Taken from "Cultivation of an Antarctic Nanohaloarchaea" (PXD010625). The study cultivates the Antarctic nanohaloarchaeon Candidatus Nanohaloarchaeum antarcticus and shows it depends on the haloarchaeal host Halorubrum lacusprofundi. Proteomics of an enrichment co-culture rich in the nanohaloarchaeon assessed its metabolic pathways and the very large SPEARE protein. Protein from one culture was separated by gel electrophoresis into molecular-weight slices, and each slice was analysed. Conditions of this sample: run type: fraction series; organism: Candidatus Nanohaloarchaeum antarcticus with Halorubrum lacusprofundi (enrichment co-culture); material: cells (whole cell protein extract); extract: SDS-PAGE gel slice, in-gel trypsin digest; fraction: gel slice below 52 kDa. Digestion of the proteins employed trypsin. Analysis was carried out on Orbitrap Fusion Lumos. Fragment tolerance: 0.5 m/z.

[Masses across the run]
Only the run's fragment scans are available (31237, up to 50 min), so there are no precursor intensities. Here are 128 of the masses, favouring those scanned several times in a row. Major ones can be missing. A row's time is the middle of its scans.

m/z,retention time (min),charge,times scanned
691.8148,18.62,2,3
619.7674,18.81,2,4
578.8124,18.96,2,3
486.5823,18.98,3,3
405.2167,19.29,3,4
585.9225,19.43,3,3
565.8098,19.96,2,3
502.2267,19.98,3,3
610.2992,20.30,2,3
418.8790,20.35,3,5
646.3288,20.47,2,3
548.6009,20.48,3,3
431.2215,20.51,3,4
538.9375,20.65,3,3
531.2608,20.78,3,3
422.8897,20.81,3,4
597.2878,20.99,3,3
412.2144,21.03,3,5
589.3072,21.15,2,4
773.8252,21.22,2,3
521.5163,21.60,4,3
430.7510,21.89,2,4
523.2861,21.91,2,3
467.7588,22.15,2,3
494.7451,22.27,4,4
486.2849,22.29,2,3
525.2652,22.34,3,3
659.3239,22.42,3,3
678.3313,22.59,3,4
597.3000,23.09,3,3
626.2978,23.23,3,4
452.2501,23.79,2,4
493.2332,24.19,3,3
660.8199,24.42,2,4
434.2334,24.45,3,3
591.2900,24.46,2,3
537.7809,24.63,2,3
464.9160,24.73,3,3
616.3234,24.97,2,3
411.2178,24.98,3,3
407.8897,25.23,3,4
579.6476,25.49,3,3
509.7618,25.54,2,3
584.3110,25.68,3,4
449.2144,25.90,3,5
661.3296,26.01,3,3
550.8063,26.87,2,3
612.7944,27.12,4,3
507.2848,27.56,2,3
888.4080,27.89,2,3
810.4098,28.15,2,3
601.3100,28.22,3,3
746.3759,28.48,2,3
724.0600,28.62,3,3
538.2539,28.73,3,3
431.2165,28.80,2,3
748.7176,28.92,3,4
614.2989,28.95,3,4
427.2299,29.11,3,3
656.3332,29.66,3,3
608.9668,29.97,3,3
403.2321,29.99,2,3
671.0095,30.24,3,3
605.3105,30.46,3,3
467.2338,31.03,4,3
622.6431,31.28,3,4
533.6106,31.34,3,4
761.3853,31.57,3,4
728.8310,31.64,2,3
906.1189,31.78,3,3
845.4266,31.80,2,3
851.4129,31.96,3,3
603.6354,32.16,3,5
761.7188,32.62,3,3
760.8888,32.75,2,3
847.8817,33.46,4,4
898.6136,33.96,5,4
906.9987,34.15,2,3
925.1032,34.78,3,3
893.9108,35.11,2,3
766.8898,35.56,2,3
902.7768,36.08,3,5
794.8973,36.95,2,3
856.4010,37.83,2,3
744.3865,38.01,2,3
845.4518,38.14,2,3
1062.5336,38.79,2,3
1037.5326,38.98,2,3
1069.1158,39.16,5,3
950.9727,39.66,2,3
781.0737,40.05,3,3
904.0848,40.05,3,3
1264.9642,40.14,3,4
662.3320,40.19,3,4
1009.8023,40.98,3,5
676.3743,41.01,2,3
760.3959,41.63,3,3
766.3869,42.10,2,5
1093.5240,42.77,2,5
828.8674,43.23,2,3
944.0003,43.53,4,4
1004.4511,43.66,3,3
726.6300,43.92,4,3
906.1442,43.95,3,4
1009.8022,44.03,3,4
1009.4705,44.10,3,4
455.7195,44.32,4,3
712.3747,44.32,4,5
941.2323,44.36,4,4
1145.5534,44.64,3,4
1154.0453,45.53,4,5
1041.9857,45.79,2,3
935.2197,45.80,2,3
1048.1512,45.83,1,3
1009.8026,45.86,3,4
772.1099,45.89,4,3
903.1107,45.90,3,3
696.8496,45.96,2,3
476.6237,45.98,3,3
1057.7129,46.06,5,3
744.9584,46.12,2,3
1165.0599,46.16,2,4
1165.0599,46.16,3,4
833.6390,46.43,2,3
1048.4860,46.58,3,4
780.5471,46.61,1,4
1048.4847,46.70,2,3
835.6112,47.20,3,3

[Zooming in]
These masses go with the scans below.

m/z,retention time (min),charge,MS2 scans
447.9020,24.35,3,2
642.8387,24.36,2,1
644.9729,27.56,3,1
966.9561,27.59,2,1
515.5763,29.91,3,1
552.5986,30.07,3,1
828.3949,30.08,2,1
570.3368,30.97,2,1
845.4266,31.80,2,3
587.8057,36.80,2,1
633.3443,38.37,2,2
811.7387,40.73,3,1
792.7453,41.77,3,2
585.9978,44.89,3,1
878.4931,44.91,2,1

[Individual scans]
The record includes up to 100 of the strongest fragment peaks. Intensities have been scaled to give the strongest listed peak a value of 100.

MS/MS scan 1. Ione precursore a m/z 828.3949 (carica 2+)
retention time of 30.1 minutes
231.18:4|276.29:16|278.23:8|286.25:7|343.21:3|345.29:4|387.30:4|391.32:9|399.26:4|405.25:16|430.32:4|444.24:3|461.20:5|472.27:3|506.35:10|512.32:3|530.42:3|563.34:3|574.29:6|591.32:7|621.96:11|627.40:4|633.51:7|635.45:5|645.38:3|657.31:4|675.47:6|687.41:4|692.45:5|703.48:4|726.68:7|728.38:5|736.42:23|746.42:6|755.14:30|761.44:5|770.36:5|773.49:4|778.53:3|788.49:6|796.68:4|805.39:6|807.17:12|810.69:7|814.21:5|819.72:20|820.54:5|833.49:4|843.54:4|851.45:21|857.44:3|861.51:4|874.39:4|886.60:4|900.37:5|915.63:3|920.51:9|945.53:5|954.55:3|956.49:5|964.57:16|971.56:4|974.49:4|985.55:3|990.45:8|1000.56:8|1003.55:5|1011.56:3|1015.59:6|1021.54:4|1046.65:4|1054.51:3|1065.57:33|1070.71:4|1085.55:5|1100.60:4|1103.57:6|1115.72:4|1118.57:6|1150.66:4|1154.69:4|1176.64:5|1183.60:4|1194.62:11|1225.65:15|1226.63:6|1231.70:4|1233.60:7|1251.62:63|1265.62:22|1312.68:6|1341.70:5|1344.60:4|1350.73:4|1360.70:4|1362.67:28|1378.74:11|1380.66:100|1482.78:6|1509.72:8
Peak identities: y2 = 278.23; y3 = 391.32; y4 = 506.35; y5 = 635.45; y6 = 736.42; y7 = 851.45; y8 = 964.57; y9 = 1065.57; y10 = 1194.62; y11 = 1251.62; y12 = 1380.66; y13++ = 755.14; b2 = 276.29; b3 = 405.25; b5 = 591.32; b6 = 692.45; b7 = 805.39; b8 = 920.51; b9 = 1021.54; b10 = 1150.66; b11 = 1265.62; b12 = 1378.74; b13 = 1509.72; y7-H2O = 833.49; y10-H2O = 1176.64; y11-H2O = 1233.60; y12-H2O = 1362.67; b3-H2O = 387.30; b4-H2O = 444.24; b5-NH3 = 574.29; b6-NH3 = 675.47; b7-NH3 = 788.49; b9-H2O = 1003.55; b12-H2O = 1360.70; a5 = 563.34; a12 = 1350.73; precursor-H2O++ = 819.72
Peptide call: FKEGETLDTEDLMK [confident]

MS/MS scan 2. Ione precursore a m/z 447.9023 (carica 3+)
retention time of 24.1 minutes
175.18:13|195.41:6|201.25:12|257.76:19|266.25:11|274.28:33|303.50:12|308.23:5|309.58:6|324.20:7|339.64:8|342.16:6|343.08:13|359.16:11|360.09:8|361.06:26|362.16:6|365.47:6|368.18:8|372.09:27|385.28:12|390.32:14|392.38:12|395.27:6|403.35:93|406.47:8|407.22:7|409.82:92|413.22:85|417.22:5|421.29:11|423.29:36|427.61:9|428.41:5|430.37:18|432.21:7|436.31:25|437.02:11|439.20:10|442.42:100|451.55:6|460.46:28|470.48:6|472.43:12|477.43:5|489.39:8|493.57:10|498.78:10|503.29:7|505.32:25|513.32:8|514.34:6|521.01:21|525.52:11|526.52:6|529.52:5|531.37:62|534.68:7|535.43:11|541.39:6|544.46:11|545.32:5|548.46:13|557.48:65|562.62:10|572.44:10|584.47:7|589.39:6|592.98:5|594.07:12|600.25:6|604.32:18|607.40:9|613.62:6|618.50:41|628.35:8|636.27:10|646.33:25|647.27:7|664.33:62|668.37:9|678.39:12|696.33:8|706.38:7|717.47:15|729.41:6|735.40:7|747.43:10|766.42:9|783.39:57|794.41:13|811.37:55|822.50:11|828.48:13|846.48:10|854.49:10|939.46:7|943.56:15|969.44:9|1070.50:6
Peak identities: y1 = 175.18; y2 = 274.28; y3 = 403.35; y4 = 531.37; y4++ = 266.25; y5 = 678.39; y6 = 735.40; y6++ = 368.18; y7 = 822.50; y8++ = 460.46; y9++ = 557.48; y10+++ = 409.82; b3 = 423.29; b5 = 607.40; b6 = 664.33; b7 = 811.37; b7++ = 406.47; b8 = 939.46; b8++ = 470.48; b10++ = 584.47; y3-H2O = 385.28; y6-H2O = 717.47; b6-H2O = 646.33; a2 = 201.25; a3 = 395.27; b6-H2O M+1 = 647.27
Peptide call: DLH[Carbamidomethyl]PSGFKEVR [fairly confident]

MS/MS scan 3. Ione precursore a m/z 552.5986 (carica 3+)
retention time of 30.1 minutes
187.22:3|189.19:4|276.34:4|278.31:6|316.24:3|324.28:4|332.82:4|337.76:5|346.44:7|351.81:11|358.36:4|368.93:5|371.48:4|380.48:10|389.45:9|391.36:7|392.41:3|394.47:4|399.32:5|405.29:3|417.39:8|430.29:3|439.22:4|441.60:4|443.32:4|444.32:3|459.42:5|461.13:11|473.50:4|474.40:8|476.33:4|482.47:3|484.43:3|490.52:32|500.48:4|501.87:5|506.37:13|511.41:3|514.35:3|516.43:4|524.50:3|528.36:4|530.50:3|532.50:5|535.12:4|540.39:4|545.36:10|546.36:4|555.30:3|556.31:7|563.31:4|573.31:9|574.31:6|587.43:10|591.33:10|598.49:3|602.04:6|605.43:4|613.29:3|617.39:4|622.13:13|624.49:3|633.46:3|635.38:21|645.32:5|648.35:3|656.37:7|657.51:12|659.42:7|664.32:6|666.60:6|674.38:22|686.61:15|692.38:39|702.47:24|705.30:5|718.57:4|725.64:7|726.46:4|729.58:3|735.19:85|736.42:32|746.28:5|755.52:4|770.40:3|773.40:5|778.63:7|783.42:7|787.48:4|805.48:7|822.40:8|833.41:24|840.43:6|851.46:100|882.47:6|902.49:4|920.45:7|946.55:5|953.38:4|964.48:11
Same neutral mass as scan 1, in a different charge state and at about the same time. Recurring here: that scan's b8, y2, y3, y4, y5, y6, y7 and y8.
Peak identities: y2 = 278.31; y3 = 391.36; y4 = 506.37; y5 = 635.38; y6 = 736.42; y7 = 851.46; y8 = 964.48; b3 = 405.29; b5 = 591.33; b6 = 692.38; b7 = 805.48; b8 = 920.45; b8++ = 461.13; y7-H2O = 833.41; y7-H2O++ = 417.39; b5-H2O = 573.31; b6-H2O = 674.38
Peptide call: FKEGETLDTEDLMK [confident]

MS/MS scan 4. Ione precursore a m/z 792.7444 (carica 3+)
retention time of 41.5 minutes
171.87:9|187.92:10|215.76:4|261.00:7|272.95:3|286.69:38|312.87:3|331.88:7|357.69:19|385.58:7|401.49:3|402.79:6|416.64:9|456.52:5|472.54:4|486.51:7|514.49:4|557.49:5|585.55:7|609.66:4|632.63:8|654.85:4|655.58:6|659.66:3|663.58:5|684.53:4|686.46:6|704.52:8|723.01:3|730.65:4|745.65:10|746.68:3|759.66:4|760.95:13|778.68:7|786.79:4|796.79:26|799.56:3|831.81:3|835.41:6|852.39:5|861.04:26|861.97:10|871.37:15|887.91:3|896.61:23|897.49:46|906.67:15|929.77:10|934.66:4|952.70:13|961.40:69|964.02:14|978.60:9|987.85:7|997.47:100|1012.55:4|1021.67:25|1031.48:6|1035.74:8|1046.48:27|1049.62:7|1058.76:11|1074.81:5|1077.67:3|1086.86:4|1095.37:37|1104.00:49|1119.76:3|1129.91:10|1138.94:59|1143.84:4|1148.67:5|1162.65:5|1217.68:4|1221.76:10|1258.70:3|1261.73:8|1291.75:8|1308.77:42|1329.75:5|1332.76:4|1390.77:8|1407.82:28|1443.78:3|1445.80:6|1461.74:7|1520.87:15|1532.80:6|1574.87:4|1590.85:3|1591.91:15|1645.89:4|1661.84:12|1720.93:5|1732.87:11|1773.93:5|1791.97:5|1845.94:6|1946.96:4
Peak identities: y6 = 663.58; y8 = 934.66; y9 = 1035.74; y10 = 1221.76; y11 = 1308.77; y11++ = 654.85; y12 = 1407.82; y12++ = 704.52; y13 = 1520.87; y13++ = 760.95; y14 = 1591.91; y14++ = 796.79; y15 = 1720.93; y15++ = 861.04; y16 = 1791.97; y16++ = 896.61; y17++ = 961.40; y19++ = 1046.48; y20++ = 1104.00; y21++ = 1138.94; y12-NH3 = 1390.77; y16-H2O = 1773.93
Peptide call: VADVAEAEALVSWTRDNFAALK [confident]

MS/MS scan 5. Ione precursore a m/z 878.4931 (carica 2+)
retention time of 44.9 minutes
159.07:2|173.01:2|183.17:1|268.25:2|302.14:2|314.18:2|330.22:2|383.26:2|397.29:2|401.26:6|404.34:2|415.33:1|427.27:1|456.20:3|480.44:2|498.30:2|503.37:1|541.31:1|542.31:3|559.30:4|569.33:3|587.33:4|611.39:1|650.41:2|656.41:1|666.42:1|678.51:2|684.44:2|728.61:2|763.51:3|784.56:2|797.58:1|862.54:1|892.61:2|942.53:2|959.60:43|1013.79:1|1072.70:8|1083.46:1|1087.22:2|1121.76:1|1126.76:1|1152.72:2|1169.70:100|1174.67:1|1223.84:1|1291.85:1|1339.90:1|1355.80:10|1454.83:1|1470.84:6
Peak identities: y4 = 503.37; y5 = 650.41; y6 = 763.51; y8 = 959.60; y8++ = 480.44; y9 = 1072.70; y10 = 1169.70; y11 = 1355.80; y12 = 1470.84; b2 = 173.01; b4 = 401.26; b5 = 587.33; y8-NH3 = 942.53; y10-NH3 = 1152.72; b3-H2O = 268.25; b5-H2O = 569.33; a5 = 559.30
Peptide call: ATLDWPIPVLFVTQR [confident]

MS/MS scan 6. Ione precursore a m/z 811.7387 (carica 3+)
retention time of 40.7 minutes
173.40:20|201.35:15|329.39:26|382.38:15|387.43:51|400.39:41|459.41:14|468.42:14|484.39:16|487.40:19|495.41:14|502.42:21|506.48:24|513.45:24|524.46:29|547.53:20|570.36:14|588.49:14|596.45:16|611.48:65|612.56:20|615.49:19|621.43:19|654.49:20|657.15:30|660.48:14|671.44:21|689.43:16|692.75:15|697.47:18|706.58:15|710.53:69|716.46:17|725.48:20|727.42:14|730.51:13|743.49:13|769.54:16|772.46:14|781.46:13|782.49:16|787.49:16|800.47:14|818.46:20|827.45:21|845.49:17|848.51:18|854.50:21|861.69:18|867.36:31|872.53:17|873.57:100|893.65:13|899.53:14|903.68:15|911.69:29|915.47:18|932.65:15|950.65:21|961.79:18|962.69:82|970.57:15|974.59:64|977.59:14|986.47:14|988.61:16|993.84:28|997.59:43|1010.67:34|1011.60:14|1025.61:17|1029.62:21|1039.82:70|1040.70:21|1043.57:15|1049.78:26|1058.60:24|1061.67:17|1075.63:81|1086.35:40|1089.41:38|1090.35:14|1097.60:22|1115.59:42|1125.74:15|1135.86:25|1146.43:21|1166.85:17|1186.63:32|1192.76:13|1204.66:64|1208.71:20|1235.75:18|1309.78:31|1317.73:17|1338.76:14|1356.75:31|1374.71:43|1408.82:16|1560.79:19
Peak identities: y4 = 387.43; y5 = 524.46; y6 = 611.48; y7 = 710.53; y8 = 873.57; y9 = 974.59; y10 = 1075.63; y11 = 1204.66; y12 = 1317.73; y13 = 1374.71; y15++ = 845.49; b2 = 201.35; b3 = 329.39; b4 = 400.39; b5 = 513.45; b7 = 743.49; b8 = 872.53; b9 = 1058.60; b10 = 1115.59; b16++ = 911.69; b5-H2O = 495.41; b6-H2O = 596.45; b7-H2O = 725.48; b10-H2O = 1097.60; y6 M+1 = 612.56
Peptide call: SLQALTEEWGLETTYVSHPTGL as its M+1 isotope [confident]

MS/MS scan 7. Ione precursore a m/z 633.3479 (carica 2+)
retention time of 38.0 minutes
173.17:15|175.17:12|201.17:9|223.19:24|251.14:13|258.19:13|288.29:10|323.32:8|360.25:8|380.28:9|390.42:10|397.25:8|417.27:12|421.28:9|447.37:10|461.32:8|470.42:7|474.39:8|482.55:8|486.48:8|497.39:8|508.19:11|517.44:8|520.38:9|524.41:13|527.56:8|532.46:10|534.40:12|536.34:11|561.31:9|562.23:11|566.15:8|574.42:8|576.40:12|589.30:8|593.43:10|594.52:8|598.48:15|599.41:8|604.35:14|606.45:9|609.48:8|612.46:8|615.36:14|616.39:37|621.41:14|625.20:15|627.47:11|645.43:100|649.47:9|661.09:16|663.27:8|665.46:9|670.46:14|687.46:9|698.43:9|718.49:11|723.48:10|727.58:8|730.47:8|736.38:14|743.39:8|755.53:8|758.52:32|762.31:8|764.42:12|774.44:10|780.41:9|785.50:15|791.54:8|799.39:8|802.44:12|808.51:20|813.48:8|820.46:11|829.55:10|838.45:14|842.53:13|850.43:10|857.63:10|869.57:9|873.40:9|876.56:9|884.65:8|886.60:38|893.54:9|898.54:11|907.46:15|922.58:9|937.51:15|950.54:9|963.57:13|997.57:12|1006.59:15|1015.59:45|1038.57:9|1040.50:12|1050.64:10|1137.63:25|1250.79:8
Peak identities: y1 = 175.17; y2 = 288.29; y5 = 645.43; y5++ = 323.32; y6 = 758.52; y7 = 886.60; y8 = 1015.59; b2 = 251.14; b4 = 508.19; b5 = 621.41; y3-H2O = 417.27; y7-NH3 = 869.57; y8-H2O = 997.57; b7-H2O = 813.48; a2 = 223.19
Peptide call: SYEQLPLFLR [fairly confident]

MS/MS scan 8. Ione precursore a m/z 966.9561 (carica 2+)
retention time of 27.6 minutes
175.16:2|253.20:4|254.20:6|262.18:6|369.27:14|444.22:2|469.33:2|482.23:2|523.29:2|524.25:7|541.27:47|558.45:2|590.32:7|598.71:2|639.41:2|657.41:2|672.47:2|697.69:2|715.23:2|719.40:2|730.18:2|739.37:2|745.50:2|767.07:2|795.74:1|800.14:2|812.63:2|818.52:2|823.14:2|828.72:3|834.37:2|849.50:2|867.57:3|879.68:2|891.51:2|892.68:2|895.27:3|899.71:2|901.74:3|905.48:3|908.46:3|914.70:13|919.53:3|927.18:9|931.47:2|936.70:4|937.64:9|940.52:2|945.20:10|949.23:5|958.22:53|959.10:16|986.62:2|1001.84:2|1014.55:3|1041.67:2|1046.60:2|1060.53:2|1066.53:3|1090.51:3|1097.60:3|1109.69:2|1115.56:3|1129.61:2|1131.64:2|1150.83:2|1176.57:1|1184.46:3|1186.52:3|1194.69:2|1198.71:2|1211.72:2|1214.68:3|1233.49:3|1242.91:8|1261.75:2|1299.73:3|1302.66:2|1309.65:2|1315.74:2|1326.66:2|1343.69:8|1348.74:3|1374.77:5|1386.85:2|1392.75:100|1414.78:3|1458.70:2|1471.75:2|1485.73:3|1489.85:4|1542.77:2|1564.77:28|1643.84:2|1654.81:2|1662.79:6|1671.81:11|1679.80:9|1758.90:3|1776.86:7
Peak identities: y1 = 175.16; y2 = 262.18; y6 = 590.32; y7 = 719.40; y8 = 818.52; y9 = 919.53; y10 = 1066.53; y11 = 1194.69; y13 = 1392.75; y15 = 1564.77; y16 = 1679.80; y17 = 1776.86; b2 = 254.20; b3 = 369.27; b5 = 541.27; b8 = 867.57; b9 = 1014.55; b10 = 1115.56; b11 = 1214.68; b12 = 1343.69; b13 = 1414.78; b14 = 1485.73; b15 = 1542.77; b16 = 1671.81; y13-H2O = 1374.77; y14-H2O = 1489.85; y16-NH3 = 1662.79; b5-H2O = 523.29; b5-NH3 = 524.25; b10-H2O = 1097.60; b12-NH3 = 1326.66; b16-NH3 = 1654.81; a12 = 1315.74; a16 = 1643.84; precursor-H2O++ = 958.22
Peptide call: RPDGDPTQFTVEAAGESR [confident]

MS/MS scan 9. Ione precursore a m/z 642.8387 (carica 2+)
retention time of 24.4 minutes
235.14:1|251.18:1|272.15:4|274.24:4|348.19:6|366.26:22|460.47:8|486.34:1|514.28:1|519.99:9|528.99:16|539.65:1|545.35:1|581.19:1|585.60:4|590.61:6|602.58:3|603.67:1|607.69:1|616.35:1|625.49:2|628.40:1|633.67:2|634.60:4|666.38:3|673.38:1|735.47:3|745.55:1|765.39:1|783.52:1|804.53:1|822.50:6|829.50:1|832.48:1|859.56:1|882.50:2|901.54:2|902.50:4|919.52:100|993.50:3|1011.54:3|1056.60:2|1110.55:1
Against scan 2, the neutral mass is about 57.02 Da lighter. The peaks in common include that scan's y2, y6, y7 and y8++. Moved by the same mass, divided by the ion's charge: scan 2's b3 to 366.26, b8 to 882.50, y9++ to 528.99.
Peak identities: y2 = 274.24; y6 = 735.47; y7 = 822.50; y8 = 919.52; y8++ = 460.47; y9 = 1056.60; y9++ = 528.99; y10++ = 585.60; b3 = 366.26; b8 = 882.50; b9 = 1011.54; y8-NH3 = 902.50; y9-H2O++ = 519.99; b3-H2O = 348.19; b9-H2O = 993.50
Peptide call: DLHPSGFKEVR [confident]

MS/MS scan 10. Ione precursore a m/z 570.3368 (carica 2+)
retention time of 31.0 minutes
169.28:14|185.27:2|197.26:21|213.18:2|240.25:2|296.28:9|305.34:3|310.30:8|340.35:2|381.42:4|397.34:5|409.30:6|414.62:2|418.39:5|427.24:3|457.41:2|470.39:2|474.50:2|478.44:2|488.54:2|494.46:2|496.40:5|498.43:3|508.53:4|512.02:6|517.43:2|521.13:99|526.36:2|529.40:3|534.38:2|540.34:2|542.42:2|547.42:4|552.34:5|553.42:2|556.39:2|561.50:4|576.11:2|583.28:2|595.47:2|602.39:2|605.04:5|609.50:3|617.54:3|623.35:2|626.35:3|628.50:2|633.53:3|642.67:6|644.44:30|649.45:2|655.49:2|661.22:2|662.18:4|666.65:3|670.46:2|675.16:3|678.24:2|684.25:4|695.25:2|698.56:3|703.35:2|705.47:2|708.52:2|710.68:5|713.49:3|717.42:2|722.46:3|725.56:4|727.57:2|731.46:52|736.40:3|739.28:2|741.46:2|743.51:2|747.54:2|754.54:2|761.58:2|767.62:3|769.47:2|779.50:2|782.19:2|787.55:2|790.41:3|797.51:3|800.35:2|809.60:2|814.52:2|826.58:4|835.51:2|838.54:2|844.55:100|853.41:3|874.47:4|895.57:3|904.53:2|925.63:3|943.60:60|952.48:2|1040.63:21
Peak identities: y3 = 305.34; y4 = 418.39; y5 = 547.42; y6 = 644.44; y7 = 731.46; y8 = 844.55; y9 = 943.60; y10 = 1040.63; y10++ = 521.13; b2 = 197.26; b3 = 296.28; b4 = 409.30; b5 = 496.40; b7 = 722.46; b8 = 835.51; y5-H2O = 529.40; y7-H2O = 713.49; y8-H2O = 826.58; y9-H2O = 925.63; b5-H2O = 478.44; a2 = 169.28; a4 = 381.42
Peptide call: VPVLSPELSAK [confident]

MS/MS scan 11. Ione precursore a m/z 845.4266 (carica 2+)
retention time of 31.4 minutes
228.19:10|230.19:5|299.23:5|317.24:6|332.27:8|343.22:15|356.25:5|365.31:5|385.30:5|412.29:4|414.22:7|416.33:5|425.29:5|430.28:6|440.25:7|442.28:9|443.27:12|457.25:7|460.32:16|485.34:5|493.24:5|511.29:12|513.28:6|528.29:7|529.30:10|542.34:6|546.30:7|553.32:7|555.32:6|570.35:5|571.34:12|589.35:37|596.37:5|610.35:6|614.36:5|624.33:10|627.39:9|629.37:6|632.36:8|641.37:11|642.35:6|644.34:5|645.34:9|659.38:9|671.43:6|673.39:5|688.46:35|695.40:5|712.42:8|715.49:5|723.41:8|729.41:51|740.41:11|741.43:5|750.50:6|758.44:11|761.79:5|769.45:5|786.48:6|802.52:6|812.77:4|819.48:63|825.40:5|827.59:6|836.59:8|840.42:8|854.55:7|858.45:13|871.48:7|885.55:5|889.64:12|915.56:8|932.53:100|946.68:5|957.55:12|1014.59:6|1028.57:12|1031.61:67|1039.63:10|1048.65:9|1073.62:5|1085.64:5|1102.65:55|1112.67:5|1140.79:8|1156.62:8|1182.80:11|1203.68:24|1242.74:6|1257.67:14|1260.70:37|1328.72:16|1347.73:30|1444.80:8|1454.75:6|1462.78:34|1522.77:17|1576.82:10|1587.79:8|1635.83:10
Peak identities: y3 = 332.27; y4 = 460.32; y5 = 589.35; y6 = 688.46; y7 = 819.48; y8 = 932.53; y9 = 1031.61; y10 = 1102.65; y11 = 1203.68; y12 = 1260.70; y13 = 1347.73; y14 = 1462.78; y15 = 1576.82; b2 = 228.19; b3 = 343.22; b4 = 430.28; b7 = 659.38; b8 = 758.44; b9 = 871.48; y4-H2O = 442.28; y4-NH3 = 443.27; y6-NH3 = 671.43; y7-NH3 = 802.52; y8-NH3 = 915.56; y9-NH3 = 1014.59; y10-NH3 = 1085.64; y12-H2O = 1242.74; b4-H2O = 412.29; b6-H2O = 570.35; b7-H2O = 641.37; b8-H2O = 740.41; b9-NH3 = 854.55; b14-H2O = 1454.75; a11 = 1073.62; y5-H2O or b6-NH3 = 571.34; precursor-H2O++ = 836.59
Peptide call: INDSGTAVLMVEQNAK [confident]

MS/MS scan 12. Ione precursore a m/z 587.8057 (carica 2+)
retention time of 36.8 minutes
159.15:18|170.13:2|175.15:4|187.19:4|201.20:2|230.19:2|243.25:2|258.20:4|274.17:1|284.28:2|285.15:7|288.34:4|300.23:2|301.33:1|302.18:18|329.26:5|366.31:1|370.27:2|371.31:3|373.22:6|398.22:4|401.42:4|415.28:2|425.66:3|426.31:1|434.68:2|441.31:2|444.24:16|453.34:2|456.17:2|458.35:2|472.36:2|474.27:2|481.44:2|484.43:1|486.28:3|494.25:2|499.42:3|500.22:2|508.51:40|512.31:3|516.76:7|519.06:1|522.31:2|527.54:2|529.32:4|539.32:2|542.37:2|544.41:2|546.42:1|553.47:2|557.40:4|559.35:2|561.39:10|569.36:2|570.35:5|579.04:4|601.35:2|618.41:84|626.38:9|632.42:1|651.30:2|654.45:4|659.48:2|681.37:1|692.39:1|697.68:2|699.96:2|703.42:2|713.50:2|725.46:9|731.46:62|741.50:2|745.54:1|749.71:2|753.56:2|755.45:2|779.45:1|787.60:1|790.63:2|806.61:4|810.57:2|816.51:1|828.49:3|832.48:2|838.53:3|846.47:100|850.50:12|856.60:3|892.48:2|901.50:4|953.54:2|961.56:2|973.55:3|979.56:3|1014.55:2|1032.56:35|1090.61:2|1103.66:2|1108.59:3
Peak identities: y1 = 175.15; y2 = 288.34; y3 = 401.42; y4 = 561.39; y5 = 618.41; y6 = 731.46; y7 = 846.47; y8 = 1032.56; b3 = 329.26; b4 = 444.24; b5 = 557.40; y6-H2O = 713.50; y7-H2O = 828.49; y8-H2O = 1014.55; a5 = 529.32; W immonium = 159.15
Peptide call: AAWDIGC[Carbamidomethyl]IIR [confident]

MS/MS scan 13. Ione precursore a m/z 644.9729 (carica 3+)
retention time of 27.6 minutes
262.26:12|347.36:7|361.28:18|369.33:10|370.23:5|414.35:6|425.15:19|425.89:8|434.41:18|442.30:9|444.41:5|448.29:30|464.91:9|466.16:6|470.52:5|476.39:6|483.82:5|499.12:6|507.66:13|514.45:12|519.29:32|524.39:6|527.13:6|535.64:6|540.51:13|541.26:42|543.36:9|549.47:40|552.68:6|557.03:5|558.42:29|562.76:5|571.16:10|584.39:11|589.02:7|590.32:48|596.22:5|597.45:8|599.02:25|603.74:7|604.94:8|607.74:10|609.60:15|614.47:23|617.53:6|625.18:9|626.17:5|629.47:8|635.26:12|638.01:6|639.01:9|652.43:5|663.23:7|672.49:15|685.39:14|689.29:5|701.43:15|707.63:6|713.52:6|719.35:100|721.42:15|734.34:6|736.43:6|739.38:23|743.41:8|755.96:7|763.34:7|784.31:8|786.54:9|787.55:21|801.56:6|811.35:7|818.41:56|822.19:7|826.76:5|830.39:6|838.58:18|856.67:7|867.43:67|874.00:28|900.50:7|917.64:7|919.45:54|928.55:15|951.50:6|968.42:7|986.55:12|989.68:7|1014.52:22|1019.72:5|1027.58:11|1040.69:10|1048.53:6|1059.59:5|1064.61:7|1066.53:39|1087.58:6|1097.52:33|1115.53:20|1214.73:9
Same neutral mass as scan 8, at another charge and at about the same time. Recurring here: scan 8's b10, b11, y2, y6, y7, y8, y9 and y10.
Peak identities: y2 = 262.26; y4 = 448.29; y5 = 519.29; y6 = 590.32; y7 = 719.35; y8 = 818.41; y9 = 919.45; y10 = 1066.53; b3 = 369.33; b5 = 541.26; b7 = 739.38; b8 = 867.43; b8++ = 434.41; b9 = 1014.52; b9++ = 507.66; b10 = 1115.53; b10++ = 558.42; b11 = 1214.73; b11++ = 607.74; b12++ = 672.49; b14++ = 743.41; y7-H2O = 701.43; y10-H2O = 1048.53; b7-H2O = 721.42; b10-H2O = 1097.52; b10-H2O++ = 549.47; b11-H2O++ = 599.02; precursor-H2O+++ = 639.01
Peptide call: RPDGDPTQFTVEAAGESR [confident]

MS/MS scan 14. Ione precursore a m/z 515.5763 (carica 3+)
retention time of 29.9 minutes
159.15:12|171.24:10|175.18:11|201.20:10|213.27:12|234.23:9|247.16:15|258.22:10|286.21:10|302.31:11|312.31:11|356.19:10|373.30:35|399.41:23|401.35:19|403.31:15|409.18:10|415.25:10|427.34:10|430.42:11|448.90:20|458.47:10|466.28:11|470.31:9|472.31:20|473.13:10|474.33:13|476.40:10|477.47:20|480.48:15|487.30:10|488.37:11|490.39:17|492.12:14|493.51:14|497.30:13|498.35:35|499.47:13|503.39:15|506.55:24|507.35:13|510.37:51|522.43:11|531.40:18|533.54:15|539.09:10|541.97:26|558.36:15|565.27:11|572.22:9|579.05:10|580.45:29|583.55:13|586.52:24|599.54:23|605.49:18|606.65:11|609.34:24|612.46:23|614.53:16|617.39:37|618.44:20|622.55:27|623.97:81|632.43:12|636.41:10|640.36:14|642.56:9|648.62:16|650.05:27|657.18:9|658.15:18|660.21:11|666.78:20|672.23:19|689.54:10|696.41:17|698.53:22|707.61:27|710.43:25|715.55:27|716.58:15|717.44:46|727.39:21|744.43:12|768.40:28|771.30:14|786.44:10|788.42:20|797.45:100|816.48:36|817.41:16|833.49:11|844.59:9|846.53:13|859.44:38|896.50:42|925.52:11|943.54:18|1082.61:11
Peak identities: y1 = 175.18; y3 = 373.30; y4 = 510.37; y5 = 609.34; y6 = 710.43; y7 = 797.45; y7++ = 399.41; y8 = 896.50; y8++ = 448.90; y9 = 1082.61; y9++ = 541.97; y10++ = 599.54; y11++ = 650.05; y12++ = 707.61; b2 = 247.16; y2-H2O = 258.22; W immonium = 159.15
Peptide call: MDTDWVSTVHPTR [confident]

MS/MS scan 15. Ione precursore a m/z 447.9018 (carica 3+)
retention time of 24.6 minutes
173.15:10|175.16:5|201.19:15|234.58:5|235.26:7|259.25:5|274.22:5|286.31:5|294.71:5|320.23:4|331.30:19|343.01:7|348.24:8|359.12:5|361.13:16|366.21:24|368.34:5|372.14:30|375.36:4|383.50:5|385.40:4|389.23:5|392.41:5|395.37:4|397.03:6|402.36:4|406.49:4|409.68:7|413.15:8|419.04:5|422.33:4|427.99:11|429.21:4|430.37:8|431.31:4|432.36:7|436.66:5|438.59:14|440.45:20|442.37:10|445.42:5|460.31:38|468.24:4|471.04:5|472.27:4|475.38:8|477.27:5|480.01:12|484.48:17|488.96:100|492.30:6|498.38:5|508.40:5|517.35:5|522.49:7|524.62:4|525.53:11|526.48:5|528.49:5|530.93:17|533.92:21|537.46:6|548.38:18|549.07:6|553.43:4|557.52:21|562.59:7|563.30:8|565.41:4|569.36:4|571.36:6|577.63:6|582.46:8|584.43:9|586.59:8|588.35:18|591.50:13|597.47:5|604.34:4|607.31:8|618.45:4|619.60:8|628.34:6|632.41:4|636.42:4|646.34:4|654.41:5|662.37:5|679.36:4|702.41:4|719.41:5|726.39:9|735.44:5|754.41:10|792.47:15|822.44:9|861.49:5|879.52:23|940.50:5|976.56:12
Same precursor as scan 2 and at about the same time. A modification may sit on another residue here, which would move the fragments between the two sites. Shared peaks include scan 2's b10++, y1, y2 and y9++.
Peak identities: y1 = 175.16; y2 = 274.22; y3 = 460.31; y4 = 588.35; y5 = 735.44; y6 = 792.47; y7 = 879.52; y7++ = 440.45; y8 = 976.56; y8++ = 488.96; y9++ = 557.52; y9+++ = 372.14; b3 = 366.21; b6 = 607.31; b7 = 754.41; b10++ = 584.43; y4-NH3 = 571.36; y9-H2O++ = 548.38; b3-H2O = 348.24; a2 = 201.19
Peptide call: DLHPSGFKE[Carbamidomethyl]VR [leaning]

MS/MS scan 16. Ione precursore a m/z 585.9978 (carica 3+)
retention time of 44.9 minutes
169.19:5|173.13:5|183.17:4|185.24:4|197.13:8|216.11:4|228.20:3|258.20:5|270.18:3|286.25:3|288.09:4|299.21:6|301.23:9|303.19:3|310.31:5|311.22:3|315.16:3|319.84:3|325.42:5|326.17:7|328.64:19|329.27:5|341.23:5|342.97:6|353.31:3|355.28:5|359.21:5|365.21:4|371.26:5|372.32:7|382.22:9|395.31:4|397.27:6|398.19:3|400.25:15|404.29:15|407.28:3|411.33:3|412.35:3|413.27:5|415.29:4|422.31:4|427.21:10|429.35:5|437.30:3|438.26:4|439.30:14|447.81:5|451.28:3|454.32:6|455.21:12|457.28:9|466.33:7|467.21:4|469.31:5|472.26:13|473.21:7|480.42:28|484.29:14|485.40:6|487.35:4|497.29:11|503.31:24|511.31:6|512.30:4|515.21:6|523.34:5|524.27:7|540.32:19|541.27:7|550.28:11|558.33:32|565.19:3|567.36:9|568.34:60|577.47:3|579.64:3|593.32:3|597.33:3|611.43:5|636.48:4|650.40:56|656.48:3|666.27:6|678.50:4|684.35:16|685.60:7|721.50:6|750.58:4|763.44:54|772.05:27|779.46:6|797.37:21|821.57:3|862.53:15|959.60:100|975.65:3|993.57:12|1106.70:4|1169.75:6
The same neutral mass as scan 5, at another charge and at about the same time. Shared peaks include scan 5's b2, y4, y5, y6, y8, y8++ and y10.
Peak identities: y2 = 303.19; y3 = 404.29; y4 = 503.31; y5 = 650.40; y6 = 763.44; y6++ = 382.22; y7 = 862.53; y8 = 959.60; y8++ = 480.42; y10 = 1169.75; y11++ = 678.50; b2 = 173.13; b6 = 684.35; b7 = 797.37; b9 = 993.57; b9++ = 497.29; b10 = 1106.70; b7-H2O = 779.46; a3 = 258.20
Peptide call: ATLDWPIPVLFVTQR [confident]

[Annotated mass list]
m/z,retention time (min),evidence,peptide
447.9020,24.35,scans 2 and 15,DLH[Carbamidomethyl]PSGFKEVR
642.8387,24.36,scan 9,DLHPSGFKEVR
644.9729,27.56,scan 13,RPDGDPTQFTVEAAGESR
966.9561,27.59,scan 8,RPDGDPTQFTVEAAGESR
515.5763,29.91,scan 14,MDTDWVSTVHPTR
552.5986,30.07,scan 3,FKEGETLDTEDLMK
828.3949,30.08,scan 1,FKEGETLDTEDLMK
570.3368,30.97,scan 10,VPVLSPELSAK
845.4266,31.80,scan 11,INDSGTAVLMVEQNAK
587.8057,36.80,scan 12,AAWDIGC[Carbamidomethyl]IIR
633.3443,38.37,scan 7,SYEQLPLFLR
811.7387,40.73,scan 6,SLQALTEEWGLETTYVSHPTGL as its M+1 isotope
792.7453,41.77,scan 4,VADVAEAEALVSWTRDNFAALK
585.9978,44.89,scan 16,ATLDWPIPVLFVTQR
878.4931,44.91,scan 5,ATLDWPIPVLFVTQR